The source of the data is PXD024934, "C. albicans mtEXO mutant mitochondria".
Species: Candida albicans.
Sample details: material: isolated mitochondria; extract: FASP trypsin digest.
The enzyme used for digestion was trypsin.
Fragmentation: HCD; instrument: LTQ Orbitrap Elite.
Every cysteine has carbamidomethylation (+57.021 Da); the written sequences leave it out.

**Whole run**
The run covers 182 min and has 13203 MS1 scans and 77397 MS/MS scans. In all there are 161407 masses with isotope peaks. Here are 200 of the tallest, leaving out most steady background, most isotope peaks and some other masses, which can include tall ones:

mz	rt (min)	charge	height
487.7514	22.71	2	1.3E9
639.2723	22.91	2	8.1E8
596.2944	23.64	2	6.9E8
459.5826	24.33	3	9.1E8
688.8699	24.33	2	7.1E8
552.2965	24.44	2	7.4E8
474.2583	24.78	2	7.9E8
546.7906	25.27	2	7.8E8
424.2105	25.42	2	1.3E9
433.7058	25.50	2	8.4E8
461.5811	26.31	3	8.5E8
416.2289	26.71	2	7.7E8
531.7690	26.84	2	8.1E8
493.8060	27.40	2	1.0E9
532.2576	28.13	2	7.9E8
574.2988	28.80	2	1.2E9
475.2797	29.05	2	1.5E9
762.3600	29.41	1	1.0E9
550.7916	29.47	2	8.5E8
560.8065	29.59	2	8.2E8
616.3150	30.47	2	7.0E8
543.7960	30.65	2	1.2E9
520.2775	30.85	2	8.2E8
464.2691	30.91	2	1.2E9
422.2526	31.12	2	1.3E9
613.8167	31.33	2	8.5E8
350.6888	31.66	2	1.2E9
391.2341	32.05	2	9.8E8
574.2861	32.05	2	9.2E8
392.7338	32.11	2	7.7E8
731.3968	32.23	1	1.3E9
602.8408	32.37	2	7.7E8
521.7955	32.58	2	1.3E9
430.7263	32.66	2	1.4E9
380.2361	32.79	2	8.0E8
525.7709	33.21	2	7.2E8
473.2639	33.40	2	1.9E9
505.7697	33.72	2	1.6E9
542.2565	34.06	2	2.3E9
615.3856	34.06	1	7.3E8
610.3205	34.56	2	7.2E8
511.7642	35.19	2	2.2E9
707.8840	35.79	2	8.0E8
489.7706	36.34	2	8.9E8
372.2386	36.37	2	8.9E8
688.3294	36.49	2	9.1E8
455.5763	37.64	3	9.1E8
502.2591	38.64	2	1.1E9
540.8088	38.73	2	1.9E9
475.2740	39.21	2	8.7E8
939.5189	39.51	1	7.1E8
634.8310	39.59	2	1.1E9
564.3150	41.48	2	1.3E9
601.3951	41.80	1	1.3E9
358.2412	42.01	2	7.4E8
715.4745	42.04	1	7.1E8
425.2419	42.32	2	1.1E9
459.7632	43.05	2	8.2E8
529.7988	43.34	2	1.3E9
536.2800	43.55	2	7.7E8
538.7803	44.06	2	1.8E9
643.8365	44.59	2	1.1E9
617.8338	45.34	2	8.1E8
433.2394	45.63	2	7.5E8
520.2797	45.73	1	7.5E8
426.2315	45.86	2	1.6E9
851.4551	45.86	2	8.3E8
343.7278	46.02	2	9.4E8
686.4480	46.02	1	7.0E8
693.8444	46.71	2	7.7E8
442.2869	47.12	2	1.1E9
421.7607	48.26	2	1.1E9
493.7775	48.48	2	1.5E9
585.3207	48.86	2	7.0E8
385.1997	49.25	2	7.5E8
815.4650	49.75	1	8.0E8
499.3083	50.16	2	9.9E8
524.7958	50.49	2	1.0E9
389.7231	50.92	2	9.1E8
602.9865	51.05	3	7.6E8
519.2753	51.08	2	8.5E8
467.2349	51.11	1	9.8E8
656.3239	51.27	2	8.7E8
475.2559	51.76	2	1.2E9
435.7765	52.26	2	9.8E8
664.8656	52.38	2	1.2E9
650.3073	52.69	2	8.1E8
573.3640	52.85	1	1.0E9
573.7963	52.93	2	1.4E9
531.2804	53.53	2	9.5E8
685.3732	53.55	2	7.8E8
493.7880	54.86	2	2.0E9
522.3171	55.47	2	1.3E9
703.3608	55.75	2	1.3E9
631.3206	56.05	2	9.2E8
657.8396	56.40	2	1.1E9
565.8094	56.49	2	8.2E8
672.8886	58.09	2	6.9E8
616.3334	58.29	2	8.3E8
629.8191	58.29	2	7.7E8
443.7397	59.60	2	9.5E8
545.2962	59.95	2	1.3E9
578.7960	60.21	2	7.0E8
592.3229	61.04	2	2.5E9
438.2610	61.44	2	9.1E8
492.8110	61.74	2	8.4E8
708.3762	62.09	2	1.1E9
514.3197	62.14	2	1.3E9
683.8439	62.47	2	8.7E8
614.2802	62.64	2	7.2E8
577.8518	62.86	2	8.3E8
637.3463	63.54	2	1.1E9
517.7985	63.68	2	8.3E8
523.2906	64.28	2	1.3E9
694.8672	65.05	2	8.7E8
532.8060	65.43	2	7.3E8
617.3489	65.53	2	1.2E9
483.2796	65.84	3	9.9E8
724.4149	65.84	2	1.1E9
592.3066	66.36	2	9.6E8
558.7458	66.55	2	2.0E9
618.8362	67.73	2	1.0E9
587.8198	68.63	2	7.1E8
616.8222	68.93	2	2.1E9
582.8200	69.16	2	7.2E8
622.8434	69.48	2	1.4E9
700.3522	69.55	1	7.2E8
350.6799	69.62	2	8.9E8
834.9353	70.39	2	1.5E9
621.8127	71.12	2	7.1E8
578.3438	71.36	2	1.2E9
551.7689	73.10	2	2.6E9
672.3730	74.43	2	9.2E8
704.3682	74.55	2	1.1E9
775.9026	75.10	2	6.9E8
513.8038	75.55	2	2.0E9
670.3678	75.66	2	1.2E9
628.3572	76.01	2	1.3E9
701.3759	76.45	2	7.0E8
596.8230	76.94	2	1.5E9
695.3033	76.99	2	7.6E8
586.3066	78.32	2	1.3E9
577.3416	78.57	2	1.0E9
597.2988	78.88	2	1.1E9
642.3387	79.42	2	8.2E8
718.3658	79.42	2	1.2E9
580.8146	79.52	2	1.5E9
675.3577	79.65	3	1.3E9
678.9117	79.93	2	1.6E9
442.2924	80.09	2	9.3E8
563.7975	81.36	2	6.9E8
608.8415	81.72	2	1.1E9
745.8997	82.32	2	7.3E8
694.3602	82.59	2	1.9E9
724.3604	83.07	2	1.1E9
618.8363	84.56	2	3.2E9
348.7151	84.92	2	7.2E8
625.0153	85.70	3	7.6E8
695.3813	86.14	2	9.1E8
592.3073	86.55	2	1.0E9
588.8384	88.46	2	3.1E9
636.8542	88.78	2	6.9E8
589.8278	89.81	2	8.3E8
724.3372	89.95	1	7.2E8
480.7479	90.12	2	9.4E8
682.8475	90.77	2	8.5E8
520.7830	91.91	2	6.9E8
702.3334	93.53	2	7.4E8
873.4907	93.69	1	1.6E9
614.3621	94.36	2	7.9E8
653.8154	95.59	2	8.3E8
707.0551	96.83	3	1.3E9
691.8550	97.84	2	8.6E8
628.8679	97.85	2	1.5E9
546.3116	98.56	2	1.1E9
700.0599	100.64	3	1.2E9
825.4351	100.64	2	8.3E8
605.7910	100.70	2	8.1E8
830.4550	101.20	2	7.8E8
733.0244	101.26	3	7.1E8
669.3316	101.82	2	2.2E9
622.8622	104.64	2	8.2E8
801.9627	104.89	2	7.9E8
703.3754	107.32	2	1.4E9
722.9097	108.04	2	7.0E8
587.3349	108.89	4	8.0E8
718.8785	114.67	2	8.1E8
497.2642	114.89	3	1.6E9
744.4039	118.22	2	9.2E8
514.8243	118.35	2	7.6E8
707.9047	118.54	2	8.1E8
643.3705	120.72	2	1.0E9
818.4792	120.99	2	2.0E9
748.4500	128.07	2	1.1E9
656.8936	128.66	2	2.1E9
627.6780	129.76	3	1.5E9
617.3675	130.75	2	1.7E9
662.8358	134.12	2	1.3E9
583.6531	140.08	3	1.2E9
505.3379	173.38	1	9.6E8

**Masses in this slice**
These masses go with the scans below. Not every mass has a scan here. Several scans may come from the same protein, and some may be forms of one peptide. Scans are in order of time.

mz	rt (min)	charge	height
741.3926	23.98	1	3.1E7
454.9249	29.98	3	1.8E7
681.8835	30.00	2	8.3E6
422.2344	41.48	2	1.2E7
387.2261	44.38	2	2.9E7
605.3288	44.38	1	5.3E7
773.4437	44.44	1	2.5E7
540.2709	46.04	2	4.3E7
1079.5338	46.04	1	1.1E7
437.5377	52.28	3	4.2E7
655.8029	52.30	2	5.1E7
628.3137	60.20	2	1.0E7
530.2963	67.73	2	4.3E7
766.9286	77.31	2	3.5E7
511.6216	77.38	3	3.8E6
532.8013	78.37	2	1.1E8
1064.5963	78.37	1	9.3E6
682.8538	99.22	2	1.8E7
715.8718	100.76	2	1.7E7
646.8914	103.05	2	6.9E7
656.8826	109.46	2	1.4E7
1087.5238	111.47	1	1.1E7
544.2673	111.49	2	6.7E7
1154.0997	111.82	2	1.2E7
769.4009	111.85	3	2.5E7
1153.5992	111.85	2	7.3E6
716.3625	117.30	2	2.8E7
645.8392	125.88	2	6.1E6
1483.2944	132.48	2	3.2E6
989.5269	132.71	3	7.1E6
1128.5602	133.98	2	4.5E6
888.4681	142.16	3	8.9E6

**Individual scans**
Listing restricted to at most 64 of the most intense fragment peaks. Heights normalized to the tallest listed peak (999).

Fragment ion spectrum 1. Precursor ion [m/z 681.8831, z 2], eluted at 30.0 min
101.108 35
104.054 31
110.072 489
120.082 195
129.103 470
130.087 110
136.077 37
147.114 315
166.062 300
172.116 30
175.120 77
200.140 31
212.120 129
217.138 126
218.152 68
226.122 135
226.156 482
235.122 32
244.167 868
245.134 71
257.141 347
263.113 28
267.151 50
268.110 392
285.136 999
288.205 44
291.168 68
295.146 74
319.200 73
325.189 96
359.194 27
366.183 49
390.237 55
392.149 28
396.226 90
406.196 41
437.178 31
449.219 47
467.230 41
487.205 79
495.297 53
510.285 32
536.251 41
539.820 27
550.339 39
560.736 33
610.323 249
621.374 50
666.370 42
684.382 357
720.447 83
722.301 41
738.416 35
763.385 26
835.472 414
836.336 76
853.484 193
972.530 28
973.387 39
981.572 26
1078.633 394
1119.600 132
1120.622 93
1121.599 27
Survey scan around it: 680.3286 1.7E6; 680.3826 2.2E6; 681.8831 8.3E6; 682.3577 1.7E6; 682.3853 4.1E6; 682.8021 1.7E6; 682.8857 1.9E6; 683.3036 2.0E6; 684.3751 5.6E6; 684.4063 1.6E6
Peak identities:
147.114	y1
244.167	y2
359.194	y3
853.484	y8
981.572	y9
1078.633	y10
539.820	y10^2+
285.136	b2
510.285	b4
1119.600	b10
129.103	y1-H2O
130.087	y1-NH3
226.156	y2-H2O
738.416	y7-H2O
835.472	y8-H2O
257.141	a2
226.122	internal PQ
235.122	internal HP
325.189	internal PQV
396.226	internal PQVA
495.297	internal PQVAV
550.339	internal PKPQV
610.323	internal PQVAVD
621.374	internal PKPQVA
101.108	imm K
110.072	imm H
120.082	imm F
Rank 1: FHPKPQVAVDPK
Match confidence: 0.99

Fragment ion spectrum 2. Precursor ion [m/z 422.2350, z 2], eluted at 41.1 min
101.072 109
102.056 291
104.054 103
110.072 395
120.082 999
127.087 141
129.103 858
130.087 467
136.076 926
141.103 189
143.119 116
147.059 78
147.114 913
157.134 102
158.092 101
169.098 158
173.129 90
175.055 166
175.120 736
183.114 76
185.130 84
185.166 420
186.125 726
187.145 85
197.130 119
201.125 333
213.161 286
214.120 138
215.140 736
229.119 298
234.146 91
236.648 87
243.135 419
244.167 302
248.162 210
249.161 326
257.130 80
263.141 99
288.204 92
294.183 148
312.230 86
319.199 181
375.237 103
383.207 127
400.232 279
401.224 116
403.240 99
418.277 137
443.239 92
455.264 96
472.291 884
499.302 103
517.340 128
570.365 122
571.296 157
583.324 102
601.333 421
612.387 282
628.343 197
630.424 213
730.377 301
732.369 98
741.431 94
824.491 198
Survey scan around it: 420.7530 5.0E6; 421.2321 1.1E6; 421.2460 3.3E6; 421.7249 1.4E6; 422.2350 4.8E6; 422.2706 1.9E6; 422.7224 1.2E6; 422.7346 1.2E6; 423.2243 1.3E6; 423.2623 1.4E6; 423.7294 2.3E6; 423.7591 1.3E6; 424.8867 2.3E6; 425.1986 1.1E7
Peak identities:
175.120	y1
288.204	y2
375.237	y3
472.291	y4
236.648	y4^2+
601.333	y5
730.377	y6
243.135	b2
158.092	y1-NH3
455.264	y4-NH3
583.324	y5-H2O
215.140	a2
102.056	imm E
Rank 1: LEEPSIR
Match confidence: 0.98

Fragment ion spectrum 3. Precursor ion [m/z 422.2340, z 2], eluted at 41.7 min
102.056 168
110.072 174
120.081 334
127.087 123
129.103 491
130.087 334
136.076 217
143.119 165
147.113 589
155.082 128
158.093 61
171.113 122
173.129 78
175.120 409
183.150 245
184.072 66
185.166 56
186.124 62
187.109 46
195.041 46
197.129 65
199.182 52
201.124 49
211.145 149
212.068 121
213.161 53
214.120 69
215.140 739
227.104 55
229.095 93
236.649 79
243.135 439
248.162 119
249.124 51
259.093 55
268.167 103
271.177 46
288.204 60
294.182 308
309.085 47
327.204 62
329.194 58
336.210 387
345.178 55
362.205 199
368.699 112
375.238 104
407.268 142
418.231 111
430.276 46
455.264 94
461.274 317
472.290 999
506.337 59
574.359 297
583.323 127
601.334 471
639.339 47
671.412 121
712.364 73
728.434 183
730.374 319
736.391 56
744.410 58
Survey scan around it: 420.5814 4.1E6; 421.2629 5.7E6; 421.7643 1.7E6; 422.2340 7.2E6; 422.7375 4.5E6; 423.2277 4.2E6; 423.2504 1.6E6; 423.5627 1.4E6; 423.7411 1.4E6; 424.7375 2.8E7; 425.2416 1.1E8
Same precursor as scan 2. The peaks in common include scan 2's b2, y1, y2, y3, y4, y4^2+, y5 and y6.
Peak identities:
175.120	y1
288.204	y2
375.238	y3
472.290	y4
236.649	y4^2+
601.334	y5
730.374	y6
243.135	b2
158.093	y1-NH3
271.177	y2-NH3
455.264	y4-NH3
583.323	y5-H2O
712.364	y6-H2O
215.140	a2
102.056	imm E
Rank 1: LEEPSIR
Match confidence: 0.98
Likely also present: LGPLVNTK, 2+, precursor 421.26. Ions: y1 147.113, b2 171.113, y2 248.162, b3 268.167, y3 362.205, y4 461.274, y5 574.359, y6 671.412, y7 728.434

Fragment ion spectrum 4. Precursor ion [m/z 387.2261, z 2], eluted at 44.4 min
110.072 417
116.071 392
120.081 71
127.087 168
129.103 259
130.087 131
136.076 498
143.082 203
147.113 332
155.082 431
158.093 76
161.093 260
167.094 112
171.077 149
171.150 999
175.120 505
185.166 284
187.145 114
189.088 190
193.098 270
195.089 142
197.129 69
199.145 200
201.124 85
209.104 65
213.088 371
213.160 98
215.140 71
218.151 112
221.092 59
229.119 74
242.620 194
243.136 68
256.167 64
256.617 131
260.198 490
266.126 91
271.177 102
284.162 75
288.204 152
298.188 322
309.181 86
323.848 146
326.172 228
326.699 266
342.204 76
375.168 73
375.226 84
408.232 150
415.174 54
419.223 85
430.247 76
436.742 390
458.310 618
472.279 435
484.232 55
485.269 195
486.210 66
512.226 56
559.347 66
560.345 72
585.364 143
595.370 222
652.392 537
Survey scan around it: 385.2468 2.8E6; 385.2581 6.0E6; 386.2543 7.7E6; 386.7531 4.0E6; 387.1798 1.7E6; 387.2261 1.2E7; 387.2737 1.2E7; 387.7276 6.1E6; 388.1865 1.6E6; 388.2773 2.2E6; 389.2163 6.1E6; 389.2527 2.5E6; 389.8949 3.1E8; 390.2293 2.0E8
Peak identities:
147.113	y1
260.198	y2
375.226	y3
472.279	y4
585.364	y5
189.088	b2
129.103	y1-H2O
130.087	y1-NH3
171.077	b2-H2O
284.162	b3-H2O
161.093	a2
Rank 1: STLPDIK
Match confidence: 0.99

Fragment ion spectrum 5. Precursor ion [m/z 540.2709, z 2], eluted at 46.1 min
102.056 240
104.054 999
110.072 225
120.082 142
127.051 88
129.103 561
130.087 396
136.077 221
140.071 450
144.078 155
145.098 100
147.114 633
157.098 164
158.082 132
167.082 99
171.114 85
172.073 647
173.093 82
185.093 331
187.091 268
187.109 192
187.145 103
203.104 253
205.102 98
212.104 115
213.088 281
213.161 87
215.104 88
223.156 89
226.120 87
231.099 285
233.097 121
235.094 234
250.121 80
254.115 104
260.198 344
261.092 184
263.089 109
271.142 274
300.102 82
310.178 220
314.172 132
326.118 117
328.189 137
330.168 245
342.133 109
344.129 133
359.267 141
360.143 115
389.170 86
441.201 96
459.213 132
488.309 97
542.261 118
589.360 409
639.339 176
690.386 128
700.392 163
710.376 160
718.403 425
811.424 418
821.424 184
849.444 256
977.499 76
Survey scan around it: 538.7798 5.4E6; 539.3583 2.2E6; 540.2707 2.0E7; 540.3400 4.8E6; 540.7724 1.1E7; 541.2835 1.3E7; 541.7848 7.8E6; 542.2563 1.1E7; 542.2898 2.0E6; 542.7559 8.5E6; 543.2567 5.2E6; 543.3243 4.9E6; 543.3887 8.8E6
Peak identities:
147.114	y1
260.198	y2
359.267	y3
488.309	y4
589.360	y5
718.403	y6
849.444	y7
231.099	b2
129.103	y1-H2O
130.087	y1-NH3
700.392	y6-H2O
213.088	b2-H2O
344.129	b3-H2O
102.056	a1
203.104	a2
330.168	internal TEV
342.133	internal ETE-H2O
360.143	internal ETE
459.213	internal ETEV
104.054	imm M
Rank 1: ETMETEVIK
Match confidence: 0.99

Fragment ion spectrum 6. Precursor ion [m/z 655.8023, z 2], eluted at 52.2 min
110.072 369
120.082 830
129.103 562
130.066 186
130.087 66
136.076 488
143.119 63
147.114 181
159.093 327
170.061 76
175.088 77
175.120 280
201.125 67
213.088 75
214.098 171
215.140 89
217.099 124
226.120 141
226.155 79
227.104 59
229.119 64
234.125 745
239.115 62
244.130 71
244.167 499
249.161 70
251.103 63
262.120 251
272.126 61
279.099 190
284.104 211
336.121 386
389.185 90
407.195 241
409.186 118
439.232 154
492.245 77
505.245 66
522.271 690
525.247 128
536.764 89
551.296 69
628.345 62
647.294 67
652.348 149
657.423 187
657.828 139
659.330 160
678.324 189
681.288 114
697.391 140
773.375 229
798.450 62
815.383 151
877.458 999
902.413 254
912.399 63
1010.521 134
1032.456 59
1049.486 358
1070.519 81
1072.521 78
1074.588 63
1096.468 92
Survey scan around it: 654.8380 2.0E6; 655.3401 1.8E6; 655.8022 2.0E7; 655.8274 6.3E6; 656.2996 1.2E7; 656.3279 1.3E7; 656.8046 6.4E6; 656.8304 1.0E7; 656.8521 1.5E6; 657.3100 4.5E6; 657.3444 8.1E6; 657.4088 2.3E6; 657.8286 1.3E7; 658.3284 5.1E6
Peak identities:
175.120	y1
522.271	y4
659.330	y5
773.375	y6
902.413	y7
1049.486	y8
525.247	y8^2+
262.120	b2
409.186	b3
505.245	y4-NH3
1032.456	y8-NH3
234.125	a2
647.294	prec-NH3^2+
251.103	internal SY
110.072	imm H
120.082	imm F
136.076	imm Y
Rank 1: NFFENHPSYR
Match confidence: 0.99
Likely also present: YDGVPQTAAAYR, 2+, precursor 656.33. Ions: b2 279.099, b3 336.121, y5 551.296, y6 652.348, y8 877.458

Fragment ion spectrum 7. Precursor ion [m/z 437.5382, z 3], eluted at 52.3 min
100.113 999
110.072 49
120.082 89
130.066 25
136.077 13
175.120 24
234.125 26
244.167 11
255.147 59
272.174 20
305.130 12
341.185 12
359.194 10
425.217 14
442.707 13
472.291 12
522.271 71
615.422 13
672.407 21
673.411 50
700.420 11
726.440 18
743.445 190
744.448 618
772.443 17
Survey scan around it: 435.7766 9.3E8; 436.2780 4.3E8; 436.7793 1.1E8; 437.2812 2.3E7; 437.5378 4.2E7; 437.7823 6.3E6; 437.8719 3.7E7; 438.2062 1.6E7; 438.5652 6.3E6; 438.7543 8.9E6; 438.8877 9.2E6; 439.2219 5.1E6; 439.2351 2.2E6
Peak identities:
175.120	y1
425.217	y3
522.271	y4
442.707	y7-H2O^2+
234.125	a2
110.072	imm H
120.082	imm F
136.077	imm Y
Rank 1: NFFENHPSYR
Match confidence: 0.90

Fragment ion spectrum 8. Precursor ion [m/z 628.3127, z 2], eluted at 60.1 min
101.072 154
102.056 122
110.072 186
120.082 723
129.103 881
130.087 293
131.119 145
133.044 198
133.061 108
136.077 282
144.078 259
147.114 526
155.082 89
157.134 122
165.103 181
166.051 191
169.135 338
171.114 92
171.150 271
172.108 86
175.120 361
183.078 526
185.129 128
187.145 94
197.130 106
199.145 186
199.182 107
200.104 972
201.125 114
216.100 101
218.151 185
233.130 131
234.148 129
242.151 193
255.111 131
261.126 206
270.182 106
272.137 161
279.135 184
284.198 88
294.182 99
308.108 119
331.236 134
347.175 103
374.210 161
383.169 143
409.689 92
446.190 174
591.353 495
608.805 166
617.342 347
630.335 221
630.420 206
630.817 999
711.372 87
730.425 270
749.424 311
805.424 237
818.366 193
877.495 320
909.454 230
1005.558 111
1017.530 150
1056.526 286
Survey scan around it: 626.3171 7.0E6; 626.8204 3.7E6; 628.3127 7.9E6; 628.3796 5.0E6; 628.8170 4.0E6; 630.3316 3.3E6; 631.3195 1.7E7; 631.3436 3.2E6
Peak identities:
147.114	y1
218.151	y2
331.236	y3
591.353	y5
749.424	y7
909.454	y8
1056.526	y9
200.104	b2
347.175	b3
129.103	y1-H2O
130.087	y1-NH3
201.125	y2-NH3
183.078	b2-NH3
172.108	a2
374.210	internal PYL
101.072	imm Q
120.082	imm F
133.044	imm C(cam)
136.077	imm Y
Rank 1: AQFCGTPYLAK
Match confidence: 0.99

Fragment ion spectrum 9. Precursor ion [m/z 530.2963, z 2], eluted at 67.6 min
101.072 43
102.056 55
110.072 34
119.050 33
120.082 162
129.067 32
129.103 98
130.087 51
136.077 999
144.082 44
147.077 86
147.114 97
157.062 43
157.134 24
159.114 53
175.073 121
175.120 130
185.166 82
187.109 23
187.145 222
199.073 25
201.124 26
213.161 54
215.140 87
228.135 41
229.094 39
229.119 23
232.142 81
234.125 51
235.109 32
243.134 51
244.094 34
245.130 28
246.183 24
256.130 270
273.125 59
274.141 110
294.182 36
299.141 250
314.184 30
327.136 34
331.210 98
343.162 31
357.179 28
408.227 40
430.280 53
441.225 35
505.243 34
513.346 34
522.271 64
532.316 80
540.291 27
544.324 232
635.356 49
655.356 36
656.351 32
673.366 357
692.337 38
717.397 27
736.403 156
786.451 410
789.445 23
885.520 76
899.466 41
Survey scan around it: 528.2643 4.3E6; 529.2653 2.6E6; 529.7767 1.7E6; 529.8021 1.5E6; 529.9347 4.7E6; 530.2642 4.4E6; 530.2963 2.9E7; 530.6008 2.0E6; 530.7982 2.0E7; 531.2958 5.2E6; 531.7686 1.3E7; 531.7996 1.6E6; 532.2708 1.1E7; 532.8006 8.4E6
Peak identities:
175.120	y1
232.142	y2
331.210	y3
430.280	y4
544.324	y5
673.366	y6
786.451	y7
885.520	y8
175.073	b2
274.141	b3
314.184	y3-NH3
655.356	y6-H2O
157.062	b2-H2O
256.130	b3-H2O
147.077	a2
343.162	internal ENV
357.179	internal LEN
102.056	imm E
Rank 1: SSVLENVVGR
Match confidence: 0.99

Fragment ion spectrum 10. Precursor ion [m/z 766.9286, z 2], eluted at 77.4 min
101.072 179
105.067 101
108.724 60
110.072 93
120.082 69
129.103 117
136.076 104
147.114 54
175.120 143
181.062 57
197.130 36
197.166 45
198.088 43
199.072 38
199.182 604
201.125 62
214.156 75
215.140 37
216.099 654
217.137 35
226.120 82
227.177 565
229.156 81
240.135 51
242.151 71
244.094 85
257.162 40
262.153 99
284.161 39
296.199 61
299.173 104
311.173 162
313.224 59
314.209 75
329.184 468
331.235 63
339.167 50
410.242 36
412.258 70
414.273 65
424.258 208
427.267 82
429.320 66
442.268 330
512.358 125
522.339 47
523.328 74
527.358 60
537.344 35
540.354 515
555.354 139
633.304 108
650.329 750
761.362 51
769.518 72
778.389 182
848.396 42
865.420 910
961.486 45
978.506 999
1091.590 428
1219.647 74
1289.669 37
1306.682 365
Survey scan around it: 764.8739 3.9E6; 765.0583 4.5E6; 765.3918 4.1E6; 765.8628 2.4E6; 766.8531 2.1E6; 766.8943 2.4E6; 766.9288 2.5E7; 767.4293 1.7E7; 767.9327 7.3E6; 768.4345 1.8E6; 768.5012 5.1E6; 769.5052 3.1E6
Peak identities:
175.120	y1
262.153	y2
650.329	y5
778.389	y6
865.420	y7
978.506	y8
1091.590	y9
1219.647	y10
1306.682	y11
227.177	b2
314.209	b3
442.268	b4
555.354	b5
633.304	y5-NH3
761.362	y6-NH3
848.396	y7-NH3
961.486	y8-NH3
296.199	b3-H2O
424.258	b4-H2O
537.344	b5-H2O
199.182	a2
414.273	a4
527.358	a5
198.088	internal SQ-H2O
201.125	internal LS
214.156	internal QI-CO
216.099	internal SQ
226.120	internal QP
242.151	internal QI
311.173	internal LSQ-H2O
329.184	internal LSQ
101.072	imm Q
136.076	imm Y
Rank 1: ILSQIISQPQYSR
Match confidence: 0.99

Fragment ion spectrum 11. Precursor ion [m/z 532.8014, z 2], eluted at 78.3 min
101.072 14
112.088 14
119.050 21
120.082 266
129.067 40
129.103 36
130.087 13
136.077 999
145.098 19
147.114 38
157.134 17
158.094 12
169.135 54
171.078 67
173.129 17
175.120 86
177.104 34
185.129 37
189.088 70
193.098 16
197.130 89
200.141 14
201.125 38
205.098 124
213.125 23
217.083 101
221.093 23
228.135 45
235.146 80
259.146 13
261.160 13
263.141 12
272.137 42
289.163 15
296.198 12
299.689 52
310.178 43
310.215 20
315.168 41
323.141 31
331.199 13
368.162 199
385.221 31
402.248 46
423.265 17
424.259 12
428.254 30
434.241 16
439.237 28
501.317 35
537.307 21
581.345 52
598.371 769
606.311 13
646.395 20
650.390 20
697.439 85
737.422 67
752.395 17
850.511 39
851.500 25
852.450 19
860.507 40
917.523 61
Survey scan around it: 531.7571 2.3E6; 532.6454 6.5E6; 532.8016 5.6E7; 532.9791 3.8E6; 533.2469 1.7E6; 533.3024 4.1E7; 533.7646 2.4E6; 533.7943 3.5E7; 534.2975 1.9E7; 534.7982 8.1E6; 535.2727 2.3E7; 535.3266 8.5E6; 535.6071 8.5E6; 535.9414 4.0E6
Peak identities:
175.120	y1
289.163	y2
402.248	y3
501.317	y4
598.371	y5
299.689	y5^2+
697.439	y6
860.507	y7
917.523	y8
205.098	b2
368.162	b3
158.094	y1-NH3
272.137	y2-NH3
385.221	y3-NH3
581.345	y5-NH3
177.104	a2
169.135	internal VP-CO
193.098	internal GY-CO
197.130	internal VP
200.141	internal IN-CO
221.093	internal GY
228.135	internal IN
235.146	internal YV-CO
263.141	internal YV
296.198	internal VPV
310.215	internal PVI
424.259	internal PVIN
112.088	imm R-NH3
120.082	imm F
136.077	imm Y
Rank 1: FGYVPVINR
Match confidence: 0.99
Likely also present: TDLSINLYK, 2+, precursor 533.80. Ions: y1 147.114, b2 217.083, y2 310.178, y3 423.265, y4 537.307, y5 650.390, y6 737.422, y7 850.511

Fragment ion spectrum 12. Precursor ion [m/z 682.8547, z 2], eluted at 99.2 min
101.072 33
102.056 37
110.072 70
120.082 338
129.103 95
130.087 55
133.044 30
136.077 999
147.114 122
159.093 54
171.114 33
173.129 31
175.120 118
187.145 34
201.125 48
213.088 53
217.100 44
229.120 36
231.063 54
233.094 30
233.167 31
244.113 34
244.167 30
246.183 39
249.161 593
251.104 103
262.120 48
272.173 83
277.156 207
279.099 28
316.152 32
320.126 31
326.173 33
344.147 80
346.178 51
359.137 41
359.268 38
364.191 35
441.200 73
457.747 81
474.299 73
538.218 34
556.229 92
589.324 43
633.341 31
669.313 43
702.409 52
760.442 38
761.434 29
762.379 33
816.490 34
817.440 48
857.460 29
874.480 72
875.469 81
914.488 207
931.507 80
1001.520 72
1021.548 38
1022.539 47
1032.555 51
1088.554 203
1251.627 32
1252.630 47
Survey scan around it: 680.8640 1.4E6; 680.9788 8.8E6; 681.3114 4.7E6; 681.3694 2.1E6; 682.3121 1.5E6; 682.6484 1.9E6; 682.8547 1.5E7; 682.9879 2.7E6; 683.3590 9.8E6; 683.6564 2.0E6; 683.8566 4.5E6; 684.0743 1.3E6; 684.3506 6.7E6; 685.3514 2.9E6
Peak identities:
147.114	y1
246.183	y2
359.268	y3
474.299	y4
589.324	y5
702.409	y6
817.440	y7
914.488	y8
457.747	y8^2+
1001.520	y9
1088.554	y10
1251.627	y11
277.156	b2
364.191	b3
129.103	y1-H2O
130.087	y1-NH3
346.178	b3-H2O
249.161	a2
201.125	internal DL-CO
213.088	internal PD
229.120	internal DL
231.063	internal DD
233.094	internal YS-H2O
251.104	internal YS
326.173	internal PDL
344.147	internal DLD
441.200	internal PDLD
556.229	internal PDLDD
669.313	internal PDLDDL
136.077	imm Y
1252.630	y11 isotope
Rank 1: LYSSPDLDDLVK
Match confidence: 0.99

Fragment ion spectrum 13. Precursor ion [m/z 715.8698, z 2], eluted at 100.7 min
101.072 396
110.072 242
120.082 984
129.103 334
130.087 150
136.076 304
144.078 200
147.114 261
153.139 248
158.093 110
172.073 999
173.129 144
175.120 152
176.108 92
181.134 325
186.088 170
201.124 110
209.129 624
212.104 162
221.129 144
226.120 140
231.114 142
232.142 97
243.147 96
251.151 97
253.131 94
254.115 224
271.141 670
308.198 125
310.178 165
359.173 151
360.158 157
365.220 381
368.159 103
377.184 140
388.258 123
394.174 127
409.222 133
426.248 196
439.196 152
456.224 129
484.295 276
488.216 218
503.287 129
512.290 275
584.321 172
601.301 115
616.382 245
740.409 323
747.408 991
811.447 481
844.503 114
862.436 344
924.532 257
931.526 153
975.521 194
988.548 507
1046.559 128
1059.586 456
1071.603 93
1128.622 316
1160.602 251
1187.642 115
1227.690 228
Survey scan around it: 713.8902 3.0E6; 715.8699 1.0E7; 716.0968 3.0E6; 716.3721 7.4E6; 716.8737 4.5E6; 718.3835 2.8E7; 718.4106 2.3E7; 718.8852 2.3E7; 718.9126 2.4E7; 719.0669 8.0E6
Peak identities:
147.114	y1
388.258	y3
503.287	y4
747.408	y6
862.436	y7
975.521	y8
1046.559	y9
1160.602	y10
172.073	b2
271.141	b3
456.224	b5
129.103	y1-H2O
130.087	y1-NH3
253.131	b3-H2O
254.115	b3-NH3
368.159	b4-NH3
439.196	b5-NH3
144.078	a2
243.147	a3
360.158	internal DPF
488.216	internal PFDQ
601.301	internal PFDQI
101.072	imm Q
120.082	imm F
Rank 1: NGVNAIDPFDQIK
Match confidence: 0.99

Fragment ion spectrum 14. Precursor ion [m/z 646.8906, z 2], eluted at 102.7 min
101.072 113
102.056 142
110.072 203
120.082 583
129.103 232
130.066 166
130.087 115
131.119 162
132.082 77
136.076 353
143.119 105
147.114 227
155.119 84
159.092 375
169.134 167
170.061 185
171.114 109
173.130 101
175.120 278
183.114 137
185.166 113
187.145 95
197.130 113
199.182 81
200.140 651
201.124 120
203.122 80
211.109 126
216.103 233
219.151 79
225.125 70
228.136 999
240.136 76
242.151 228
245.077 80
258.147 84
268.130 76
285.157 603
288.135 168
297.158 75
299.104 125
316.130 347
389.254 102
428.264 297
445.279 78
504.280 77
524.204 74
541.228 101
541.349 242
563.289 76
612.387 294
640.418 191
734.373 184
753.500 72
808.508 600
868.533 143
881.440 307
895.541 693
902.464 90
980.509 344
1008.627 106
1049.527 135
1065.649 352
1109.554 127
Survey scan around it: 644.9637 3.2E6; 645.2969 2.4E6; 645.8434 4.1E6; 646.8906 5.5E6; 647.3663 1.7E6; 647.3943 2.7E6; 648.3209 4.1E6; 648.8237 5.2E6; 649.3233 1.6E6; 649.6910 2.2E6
Peak identities:
175.120	y1
612.387	y5
808.508	y7
895.541	y8
1008.627	y9
1065.649	y10
228.136	b2
285.157	b3
211.109	b2-NH3
268.130	b3-NH3
200.140	a2
240.136	internal GIS-H2O
258.147	internal GIS
Rank 1: NLGISPVPINLR
Match confidence: 0.99

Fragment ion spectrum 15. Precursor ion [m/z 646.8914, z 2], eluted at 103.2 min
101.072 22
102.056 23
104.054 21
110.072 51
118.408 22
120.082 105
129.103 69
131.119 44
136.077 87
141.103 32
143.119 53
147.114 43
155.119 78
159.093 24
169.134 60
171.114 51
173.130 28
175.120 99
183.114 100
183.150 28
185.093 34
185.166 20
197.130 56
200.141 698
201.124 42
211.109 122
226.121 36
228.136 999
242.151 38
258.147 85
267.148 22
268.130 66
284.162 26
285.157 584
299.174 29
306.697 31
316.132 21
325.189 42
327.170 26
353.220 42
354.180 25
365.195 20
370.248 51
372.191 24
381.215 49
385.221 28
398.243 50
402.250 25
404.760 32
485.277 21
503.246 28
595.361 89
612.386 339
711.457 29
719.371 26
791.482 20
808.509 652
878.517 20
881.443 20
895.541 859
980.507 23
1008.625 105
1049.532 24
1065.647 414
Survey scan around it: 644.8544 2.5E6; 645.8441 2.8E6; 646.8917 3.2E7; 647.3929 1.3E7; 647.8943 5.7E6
Same precursor as scan 14. Shared peaks include scan 14's b2, b3, y1, y5, y7, y8, y9 and y10.
Peak identities:
175.120	y1
402.250	y3
612.386	y5
711.457	y6
808.509	y7
404.760	y7^2+
895.541	y8
1008.625	y9
1065.647	y10
228.136	b2
285.157	b3
398.243	b4
485.277	b5
385.221	y3-NH3
595.361	y5-NH3
791.482	y7-NH3
878.517	y8-NH3
211.109	b2-NH3
267.148	b3-H2O
268.130	b3-NH3
381.215	b4-NH3
200.141	a2
370.248	a4
143.119	internal LG-CO
169.134	internal PV-CO
171.114	internal LG
173.130	internal IS-CO
183.114	internal IS-H2O
185.093	internal SP
197.130	internal PV
201.124	internal IS
258.147	internal GIS
284.162	internal SPV
325.189	internal PIN
Rank 1: NLGISPVPINLR
Match confidence: 0.99

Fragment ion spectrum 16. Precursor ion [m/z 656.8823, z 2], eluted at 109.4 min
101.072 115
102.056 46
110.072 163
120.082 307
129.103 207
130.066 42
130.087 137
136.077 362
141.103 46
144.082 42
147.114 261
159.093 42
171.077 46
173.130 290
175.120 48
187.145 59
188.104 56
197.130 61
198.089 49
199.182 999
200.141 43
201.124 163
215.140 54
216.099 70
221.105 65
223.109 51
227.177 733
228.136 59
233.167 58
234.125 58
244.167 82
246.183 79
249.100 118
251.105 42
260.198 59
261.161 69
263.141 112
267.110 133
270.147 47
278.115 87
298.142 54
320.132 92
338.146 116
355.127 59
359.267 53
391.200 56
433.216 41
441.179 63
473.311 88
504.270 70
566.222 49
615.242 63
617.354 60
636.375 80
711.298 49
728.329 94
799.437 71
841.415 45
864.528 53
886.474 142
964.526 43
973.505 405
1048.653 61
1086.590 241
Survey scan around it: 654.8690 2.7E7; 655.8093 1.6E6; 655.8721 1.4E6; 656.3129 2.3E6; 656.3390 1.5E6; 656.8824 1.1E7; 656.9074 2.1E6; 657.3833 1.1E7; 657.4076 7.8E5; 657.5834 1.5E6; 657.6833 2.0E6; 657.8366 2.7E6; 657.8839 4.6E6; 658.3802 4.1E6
Peak identities:
147.114	y1
246.183	y2
359.267	y3
473.311	y4
636.375	y5
799.437	y6
886.474	y7
973.505	y8
1086.590	y9
227.177	b2
129.103	y1-H2O
130.087	y1-NH3
199.182	a2
173.130	internal IS-CO
200.141	internal NI-CO
201.124	internal IS
223.109	internal SY-CO
228.136	internal NI
251.105	internal SY
278.115	internal YN
391.200	internal YNI
441.179	internal YYN
136.077	imm Y
Rank 1: LLISSYYNIVK
Match confidence: 0.99

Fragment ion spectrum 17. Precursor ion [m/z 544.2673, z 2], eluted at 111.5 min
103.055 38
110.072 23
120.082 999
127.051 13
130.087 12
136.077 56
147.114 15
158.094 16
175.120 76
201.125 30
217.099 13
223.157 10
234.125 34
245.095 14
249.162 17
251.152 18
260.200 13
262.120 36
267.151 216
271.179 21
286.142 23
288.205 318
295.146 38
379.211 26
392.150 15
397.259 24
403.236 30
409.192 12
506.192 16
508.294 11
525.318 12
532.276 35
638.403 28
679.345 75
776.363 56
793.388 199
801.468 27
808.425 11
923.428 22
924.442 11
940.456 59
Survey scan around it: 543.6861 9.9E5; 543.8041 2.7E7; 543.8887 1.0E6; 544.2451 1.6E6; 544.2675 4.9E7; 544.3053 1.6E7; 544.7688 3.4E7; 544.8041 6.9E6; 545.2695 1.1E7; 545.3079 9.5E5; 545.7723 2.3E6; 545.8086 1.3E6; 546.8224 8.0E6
Peak identities:
175.120	y1
288.205	y2
403.236	y3
532.276	y4
679.345	y5
793.388	y6
940.456	y7
295.146	b2
409.192	b3
158.094	y1-NH3
271.179	y2-NH3
776.363	y6-NH3
923.428	y7-NH3
267.151	a2
234.125	internal FN-CO
262.120	internal FN
392.150	internal FED
506.192	internal NFED
120.082	imm F
Rank 1: FFNFEDIR
Match confidence: 0.99

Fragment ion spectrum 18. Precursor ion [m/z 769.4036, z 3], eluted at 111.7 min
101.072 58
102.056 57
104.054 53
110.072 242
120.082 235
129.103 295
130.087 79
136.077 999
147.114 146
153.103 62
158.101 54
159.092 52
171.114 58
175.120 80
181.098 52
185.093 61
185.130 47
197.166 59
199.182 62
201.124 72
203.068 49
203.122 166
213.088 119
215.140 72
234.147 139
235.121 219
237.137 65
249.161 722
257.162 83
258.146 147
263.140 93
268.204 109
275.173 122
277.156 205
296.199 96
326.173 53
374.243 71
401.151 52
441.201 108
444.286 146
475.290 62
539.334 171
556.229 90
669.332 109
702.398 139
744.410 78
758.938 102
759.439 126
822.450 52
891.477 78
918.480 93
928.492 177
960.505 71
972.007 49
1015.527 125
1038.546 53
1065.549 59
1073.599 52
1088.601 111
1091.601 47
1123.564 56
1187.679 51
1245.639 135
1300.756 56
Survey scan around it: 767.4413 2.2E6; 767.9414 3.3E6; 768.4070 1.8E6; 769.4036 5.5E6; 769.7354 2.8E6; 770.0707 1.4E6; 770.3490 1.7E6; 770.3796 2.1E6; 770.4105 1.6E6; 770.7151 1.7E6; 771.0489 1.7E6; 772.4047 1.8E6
Against scan 12, this peptide measures about 941.49 Da heavier. Shared peaks include scan 12's b2 and y1. Moved by the same mass, divided by the ion's charge: that scan's y2 to 1187.679 (y10 here), y3 to 1300.756 (y11 here), y8^2+ to 928.492 (y16^2+ here).
Peak identities:
147.114	y1
275.173	y2
374.243	y3
475.290	y4
960.505	y8
1088.601	y9
1187.679	y10
1300.756	y11
822.450	y14^2+
928.492	y16^2+
972.007	y17^2+
1015.527	y18^2+
277.156	b2
129.103	y1-H2O
130.087	y1-NH3
257.162	y2-H2O
258.146	y2-NH3
249.161	a2
185.093	internal SP
201.124	internal TV
213.088	internal PD
215.140	internal LT
326.173	internal PDL
441.201	internal PDLD
556.229	internal PDLDD
101.072	imm Q
102.056	imm E
136.077	imm Y
Rank 1: LYSSPDLDDLVKENELTVQK
Match confidence: 0.99

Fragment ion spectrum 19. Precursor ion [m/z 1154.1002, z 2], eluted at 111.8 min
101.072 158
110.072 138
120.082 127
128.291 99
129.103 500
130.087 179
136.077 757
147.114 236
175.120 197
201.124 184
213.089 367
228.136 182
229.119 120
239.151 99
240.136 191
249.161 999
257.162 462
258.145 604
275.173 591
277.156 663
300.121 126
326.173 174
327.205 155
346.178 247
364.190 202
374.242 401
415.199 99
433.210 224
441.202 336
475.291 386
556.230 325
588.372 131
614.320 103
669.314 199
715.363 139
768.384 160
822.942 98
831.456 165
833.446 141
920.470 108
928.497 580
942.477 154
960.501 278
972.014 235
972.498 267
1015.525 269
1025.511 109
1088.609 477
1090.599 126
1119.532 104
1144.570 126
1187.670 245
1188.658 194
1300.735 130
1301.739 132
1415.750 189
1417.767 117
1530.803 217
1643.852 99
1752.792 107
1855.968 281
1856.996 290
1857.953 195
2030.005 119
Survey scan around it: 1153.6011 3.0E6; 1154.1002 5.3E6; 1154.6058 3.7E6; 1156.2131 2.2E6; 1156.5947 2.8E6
Peak identities:
147.114	y1
275.173	y2
374.242	y3
475.291	y4
588.372	y5
831.456	y7
960.501	y8
1088.609	y9
1187.670	y10
1300.735	y11
1415.750	y12
1530.803	y13
1855.968	y16
928.497	y16^2+
972.014	y17^2+
2030.005	y18
1015.525	y18^2+
277.156	b2
364.190	b3
1119.532	b10
129.103	y1-H2O
130.087	y1-NH3
257.162	y2-H2O
258.145	y2-NH3
942.477	y8-H2O
346.178	b3-H2O
433.210	b4-H2O
249.161	a2
1144.570	prec-H2O^2+
201.124	internal TV
213.089	internal PD
228.136	internal VQ
229.119	internal DL
300.121	internal SPD
326.173	internal PDL
441.202	internal PDLD
556.230	internal PDLDD
669.314	internal PDLDDL
101.072	imm Q
136.077	imm Y
1301.739	y11 isotope
Rank 1: LYSSPDLDDLVKENELTVQK isolated at M+1
Match confidence: 0.99

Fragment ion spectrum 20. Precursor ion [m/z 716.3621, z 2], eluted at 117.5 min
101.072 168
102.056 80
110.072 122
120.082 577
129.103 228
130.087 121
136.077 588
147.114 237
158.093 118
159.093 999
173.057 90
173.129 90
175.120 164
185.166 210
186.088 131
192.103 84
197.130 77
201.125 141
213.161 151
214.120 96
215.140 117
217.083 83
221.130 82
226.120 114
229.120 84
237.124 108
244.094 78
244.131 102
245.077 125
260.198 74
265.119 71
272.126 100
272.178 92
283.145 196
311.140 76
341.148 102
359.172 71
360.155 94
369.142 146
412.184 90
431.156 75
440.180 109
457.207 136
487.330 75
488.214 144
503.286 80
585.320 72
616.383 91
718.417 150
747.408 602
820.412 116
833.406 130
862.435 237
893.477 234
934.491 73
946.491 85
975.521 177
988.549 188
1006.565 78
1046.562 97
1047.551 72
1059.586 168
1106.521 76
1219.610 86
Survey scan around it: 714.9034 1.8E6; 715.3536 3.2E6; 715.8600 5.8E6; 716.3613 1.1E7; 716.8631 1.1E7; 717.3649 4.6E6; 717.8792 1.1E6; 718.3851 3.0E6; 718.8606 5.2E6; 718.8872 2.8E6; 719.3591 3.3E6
Compared with scan 13, this peptide measures about 0.98 Da heavier. The peaks in common include that scan's y1, y4, y6, y7, y8 and y9. Shifted by that mass: that scan's b2 to 173.057, b3 to 272.126, b5 to 457.207.
Peak identities:
147.114	y1
260.198	y2
503.286	y4
747.408	y6
862.435	y7
975.521	y8
1046.562	y9
173.057	b2
272.126	b3
457.207	b5
129.103	y1-H2O
130.087	y1-NH3
369.142	b4-NH3
440.180	b5-NH3
244.131	a3
360.155	internal DPF
488.214	internal PFDQ
101.072	imm Q
120.082	imm F
Rank 1: N(deam)GVNAIDPFDQIK
Match confidence: 0.95

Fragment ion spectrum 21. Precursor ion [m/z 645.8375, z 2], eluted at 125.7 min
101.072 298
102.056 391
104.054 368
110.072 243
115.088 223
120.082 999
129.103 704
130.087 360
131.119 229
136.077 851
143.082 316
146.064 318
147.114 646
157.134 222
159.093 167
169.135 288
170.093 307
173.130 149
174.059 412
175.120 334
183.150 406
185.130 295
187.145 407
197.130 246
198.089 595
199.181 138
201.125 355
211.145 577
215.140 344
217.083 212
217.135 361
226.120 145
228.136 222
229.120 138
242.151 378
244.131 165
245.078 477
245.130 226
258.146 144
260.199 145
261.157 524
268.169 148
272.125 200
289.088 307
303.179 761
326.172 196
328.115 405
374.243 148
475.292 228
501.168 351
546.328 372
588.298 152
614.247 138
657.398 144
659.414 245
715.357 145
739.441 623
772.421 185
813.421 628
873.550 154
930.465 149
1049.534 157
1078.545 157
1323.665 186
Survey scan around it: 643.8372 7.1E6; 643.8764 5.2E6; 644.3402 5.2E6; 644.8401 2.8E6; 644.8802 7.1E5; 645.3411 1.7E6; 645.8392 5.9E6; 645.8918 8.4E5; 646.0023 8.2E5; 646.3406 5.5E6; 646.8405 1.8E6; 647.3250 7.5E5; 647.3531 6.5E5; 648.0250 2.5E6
Peak identities:
147.114	y1
261.157	y2
374.243	y3
475.292	y4
546.328	y5
659.414	y6
873.550	y8
174.059	b1
289.088	b2
129.103	y1-H2O
130.087	y1-NH3
244.131	y2-NH3
501.168	b4-H2O
614.247	b5-H2O
146.064	a1
102.056	imm E
104.054	imm M
Rank 1: (ac)-MDETLIATINK
Match confidence: 0.99

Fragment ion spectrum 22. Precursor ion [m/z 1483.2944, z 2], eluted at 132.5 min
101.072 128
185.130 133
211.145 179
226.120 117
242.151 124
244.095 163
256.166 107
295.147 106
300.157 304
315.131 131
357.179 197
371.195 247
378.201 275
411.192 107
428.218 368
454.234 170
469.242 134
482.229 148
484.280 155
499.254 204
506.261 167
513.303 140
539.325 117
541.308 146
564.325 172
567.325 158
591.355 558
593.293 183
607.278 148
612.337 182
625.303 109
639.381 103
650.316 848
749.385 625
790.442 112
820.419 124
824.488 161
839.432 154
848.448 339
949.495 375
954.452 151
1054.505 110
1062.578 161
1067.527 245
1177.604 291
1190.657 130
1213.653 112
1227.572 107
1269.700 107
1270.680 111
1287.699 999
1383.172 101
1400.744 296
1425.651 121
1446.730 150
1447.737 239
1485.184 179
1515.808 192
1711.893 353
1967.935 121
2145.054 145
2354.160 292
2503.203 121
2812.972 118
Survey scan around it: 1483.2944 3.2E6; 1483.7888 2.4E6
Peak identities:
378.201	y4
506.261	y5
593.293	y6
650.316	y7
749.385	y8
848.448	y9
949.495	y10
1062.578	y11
1190.657	y12
1287.699	y13
1515.808	y15
1177.604	y25^2+
242.151	b2
357.179	b3
428.218	b4
541.308	b5
612.337	b6
1269.700	y13-H2O
1270.680	y13-NH3
411.192	b4-NH3
513.303	a5
185.130	internal AL
211.145	internal PL
226.120	internal PQ
244.095	internal QD
256.166	internal ALA
300.157	internal DAL
315.131	internal QDA
371.195	internal DALA
454.234	internal DLPQ
469.242	internal PLGGGS
539.325	internal PQITV
101.072	imm Q
Rank 1: LQDALAPLGGGSSSPVDLPQITVVGSQSSGK
Match confidence: 0.90

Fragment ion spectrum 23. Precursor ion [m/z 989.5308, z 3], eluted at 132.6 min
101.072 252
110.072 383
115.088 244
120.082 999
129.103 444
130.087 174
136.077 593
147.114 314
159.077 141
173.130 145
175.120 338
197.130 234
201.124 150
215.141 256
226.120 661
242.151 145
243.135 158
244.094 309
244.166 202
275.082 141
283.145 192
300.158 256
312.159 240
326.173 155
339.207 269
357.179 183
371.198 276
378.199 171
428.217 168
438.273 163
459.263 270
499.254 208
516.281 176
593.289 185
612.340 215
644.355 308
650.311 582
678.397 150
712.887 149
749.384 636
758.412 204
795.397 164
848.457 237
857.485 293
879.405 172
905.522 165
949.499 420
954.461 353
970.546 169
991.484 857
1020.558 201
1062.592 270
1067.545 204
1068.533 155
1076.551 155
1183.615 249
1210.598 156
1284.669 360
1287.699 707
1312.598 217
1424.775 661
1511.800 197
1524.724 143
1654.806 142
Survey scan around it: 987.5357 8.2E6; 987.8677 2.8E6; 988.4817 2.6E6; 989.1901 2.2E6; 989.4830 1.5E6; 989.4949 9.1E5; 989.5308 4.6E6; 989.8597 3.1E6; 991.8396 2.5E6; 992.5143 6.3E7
Peak identities:
147.114	y1
378.199	y4
593.289	y6
650.311	y7
749.384	y8
848.457	y9
949.499	y10
1062.592	y11
1287.699	y13
644.355	y13^2+
758.412	y15^2+
242.151	b2
357.179	b3
428.217	b4
612.340	b6
129.103	y1-H2O
130.087	y1-NH3
300.158	internal DAL
312.159	internal PVD
326.173	internal DLP
339.207	internal LPQ
101.072	imm Q
Rank 1: LQDALAPLGGGSSSPVDLPQITVVGSQSSGK isolated at M+1
Match confidence: 0.90

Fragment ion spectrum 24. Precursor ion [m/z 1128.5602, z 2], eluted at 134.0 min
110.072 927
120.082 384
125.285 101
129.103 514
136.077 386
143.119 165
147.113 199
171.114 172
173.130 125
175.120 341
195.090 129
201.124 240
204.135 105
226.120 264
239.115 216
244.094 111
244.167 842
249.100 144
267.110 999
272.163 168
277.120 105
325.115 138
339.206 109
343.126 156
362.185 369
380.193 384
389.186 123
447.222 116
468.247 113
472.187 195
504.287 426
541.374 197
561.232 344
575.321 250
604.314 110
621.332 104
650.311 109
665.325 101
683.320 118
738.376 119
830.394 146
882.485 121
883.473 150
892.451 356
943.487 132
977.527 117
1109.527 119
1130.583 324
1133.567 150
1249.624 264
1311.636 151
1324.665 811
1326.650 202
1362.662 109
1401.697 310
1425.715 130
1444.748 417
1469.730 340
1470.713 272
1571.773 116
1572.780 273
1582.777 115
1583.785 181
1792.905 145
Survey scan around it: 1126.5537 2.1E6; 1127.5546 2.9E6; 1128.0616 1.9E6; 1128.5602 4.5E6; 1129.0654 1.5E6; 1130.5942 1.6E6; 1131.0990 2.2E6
Peak identities: none made
Rank 1: none found

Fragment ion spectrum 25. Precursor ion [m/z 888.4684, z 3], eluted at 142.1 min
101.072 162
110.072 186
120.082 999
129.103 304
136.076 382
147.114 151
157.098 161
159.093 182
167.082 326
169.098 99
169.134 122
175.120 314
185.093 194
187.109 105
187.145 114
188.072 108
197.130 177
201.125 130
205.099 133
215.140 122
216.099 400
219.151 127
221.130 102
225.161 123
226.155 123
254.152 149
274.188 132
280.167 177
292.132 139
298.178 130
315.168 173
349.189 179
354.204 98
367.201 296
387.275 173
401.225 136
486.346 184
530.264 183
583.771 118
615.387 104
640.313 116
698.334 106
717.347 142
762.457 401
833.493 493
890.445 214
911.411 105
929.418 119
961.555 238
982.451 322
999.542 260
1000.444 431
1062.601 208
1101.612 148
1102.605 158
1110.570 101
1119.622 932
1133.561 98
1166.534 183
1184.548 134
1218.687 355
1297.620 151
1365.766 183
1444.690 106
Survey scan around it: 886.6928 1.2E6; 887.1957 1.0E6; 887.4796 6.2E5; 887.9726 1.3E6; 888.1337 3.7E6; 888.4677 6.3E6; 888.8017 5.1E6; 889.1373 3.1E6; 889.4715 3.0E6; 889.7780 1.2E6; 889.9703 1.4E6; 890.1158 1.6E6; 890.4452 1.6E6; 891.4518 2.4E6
Peak identities:
175.120	y1
274.188	y2
387.275	y3
486.346	y4
615.387	y5
762.457	y6
833.493	y7
961.555	y8
1062.601	y9
1119.622	y10
1218.687	y11
1365.766	y12
215.140	b2
698.334	b6
929.418	b9
1000.444	b10
1184.548	b12
1297.620	b13
1444.690	b14
1101.612	y10-H2O
1102.605	y10-NH3
197.130	b2-H2O
911.411	b9-H2O
982.451	b10-H2O
1166.534	b12-H2O
583.771	b12-H2O^2+
640.313	b13-H2O^2+
187.145	a2
129.103	internal VG-CO
157.098	internal VG
167.082	internal PS-H2O
169.098	internal AP
185.093	internal PS
201.125	internal SL
216.099	internal NT
280.167	internal PSL-H2O
298.178	internal PSL
101.072	imm Q
110.072	imm H
120.082	imm F
Rank 1: TIMHNTSGSAPSLFVGTQAFEVLVR isolated at M+1
Match confidence: 0.99

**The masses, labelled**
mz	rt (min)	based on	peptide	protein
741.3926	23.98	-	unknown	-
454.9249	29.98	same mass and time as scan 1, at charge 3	FHPKPQVAVDPK	VPS1
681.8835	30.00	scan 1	FHPKPQVAVDPK	VPS1
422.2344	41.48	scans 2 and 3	LEEPSIR	VPS1
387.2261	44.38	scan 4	STLPDIK	VPS1
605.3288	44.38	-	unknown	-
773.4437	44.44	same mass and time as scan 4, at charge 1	STLPDIK	VPS1
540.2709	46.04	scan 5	ETMETEVIK	VPS1
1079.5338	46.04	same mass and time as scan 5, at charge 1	ETMETEVIK	VPS1
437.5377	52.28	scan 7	NFFENHPSYR	VPS1
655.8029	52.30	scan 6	NFFENHPSYR	VPS1
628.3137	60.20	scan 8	AQFCGTPYLAK	VPS1
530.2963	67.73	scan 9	SSVLENVVGR	VPS1
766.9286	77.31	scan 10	ILSQIISQPQYSR	VPS1
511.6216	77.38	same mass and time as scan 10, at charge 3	ILSQIISQPQYSR	VPS1
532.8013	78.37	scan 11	FGYVPVINR	VPS1
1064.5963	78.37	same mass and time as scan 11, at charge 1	FGYVPVINR	VPS1
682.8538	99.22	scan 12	LYSSPDLDDLVK	VPS1
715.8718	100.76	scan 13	NGVNAIDPFDQIK	VPS1
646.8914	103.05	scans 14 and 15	NLGISPVPINLR	VPS1
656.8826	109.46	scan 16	LLISSYYNIVK	VPS1
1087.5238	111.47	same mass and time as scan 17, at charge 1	FFNFEDIR	VPS1
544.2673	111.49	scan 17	FFNFEDIR	VPS1
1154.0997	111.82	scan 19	LYSSPDLDDLVKENELTVQK isolated at M+1	VPS1
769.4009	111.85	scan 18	LYSSPDLDDLVKENELTVQK	VPS1
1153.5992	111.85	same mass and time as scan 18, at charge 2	LYSSPDLDDLVKENELTVQK	VPS1
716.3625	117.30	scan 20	N(deam)GVNAIDPFDQIK	VPS1
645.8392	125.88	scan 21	(ac)-MDETLIATINK	VPS1
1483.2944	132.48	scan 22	LQDALAPLGGGSSSPVDLPQITVVGSQSSGK	VPS1
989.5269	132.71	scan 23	LQDALAPLGGGSSSPVDLPQITVVGSQSSGK isolated at M+1	VPS1
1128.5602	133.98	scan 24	unknown	-
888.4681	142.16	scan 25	TIMHNTSGSAPSLFVGTQAFEVLVR isolated at M+1	VPS1

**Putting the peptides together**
- Scans 1, 2, 3, 4, 5, 6, 7, 8, 9, 10, 11, 12, 13, 14, 15, 16, 17, 18, 19, 20, 21, 22, 23 and 25: 18 peptides of Vacuolar protein sorting-associated protein 1 (VPS1, A0A1D8PN45). These scans cover residues 1-52, 117-124, 138-149, 255-263, 283-292, 295-305, 317-323, 395-407, 413-437, 443-449, 461-473, 532-543, 603-622 and 653-672 of its 693 residues.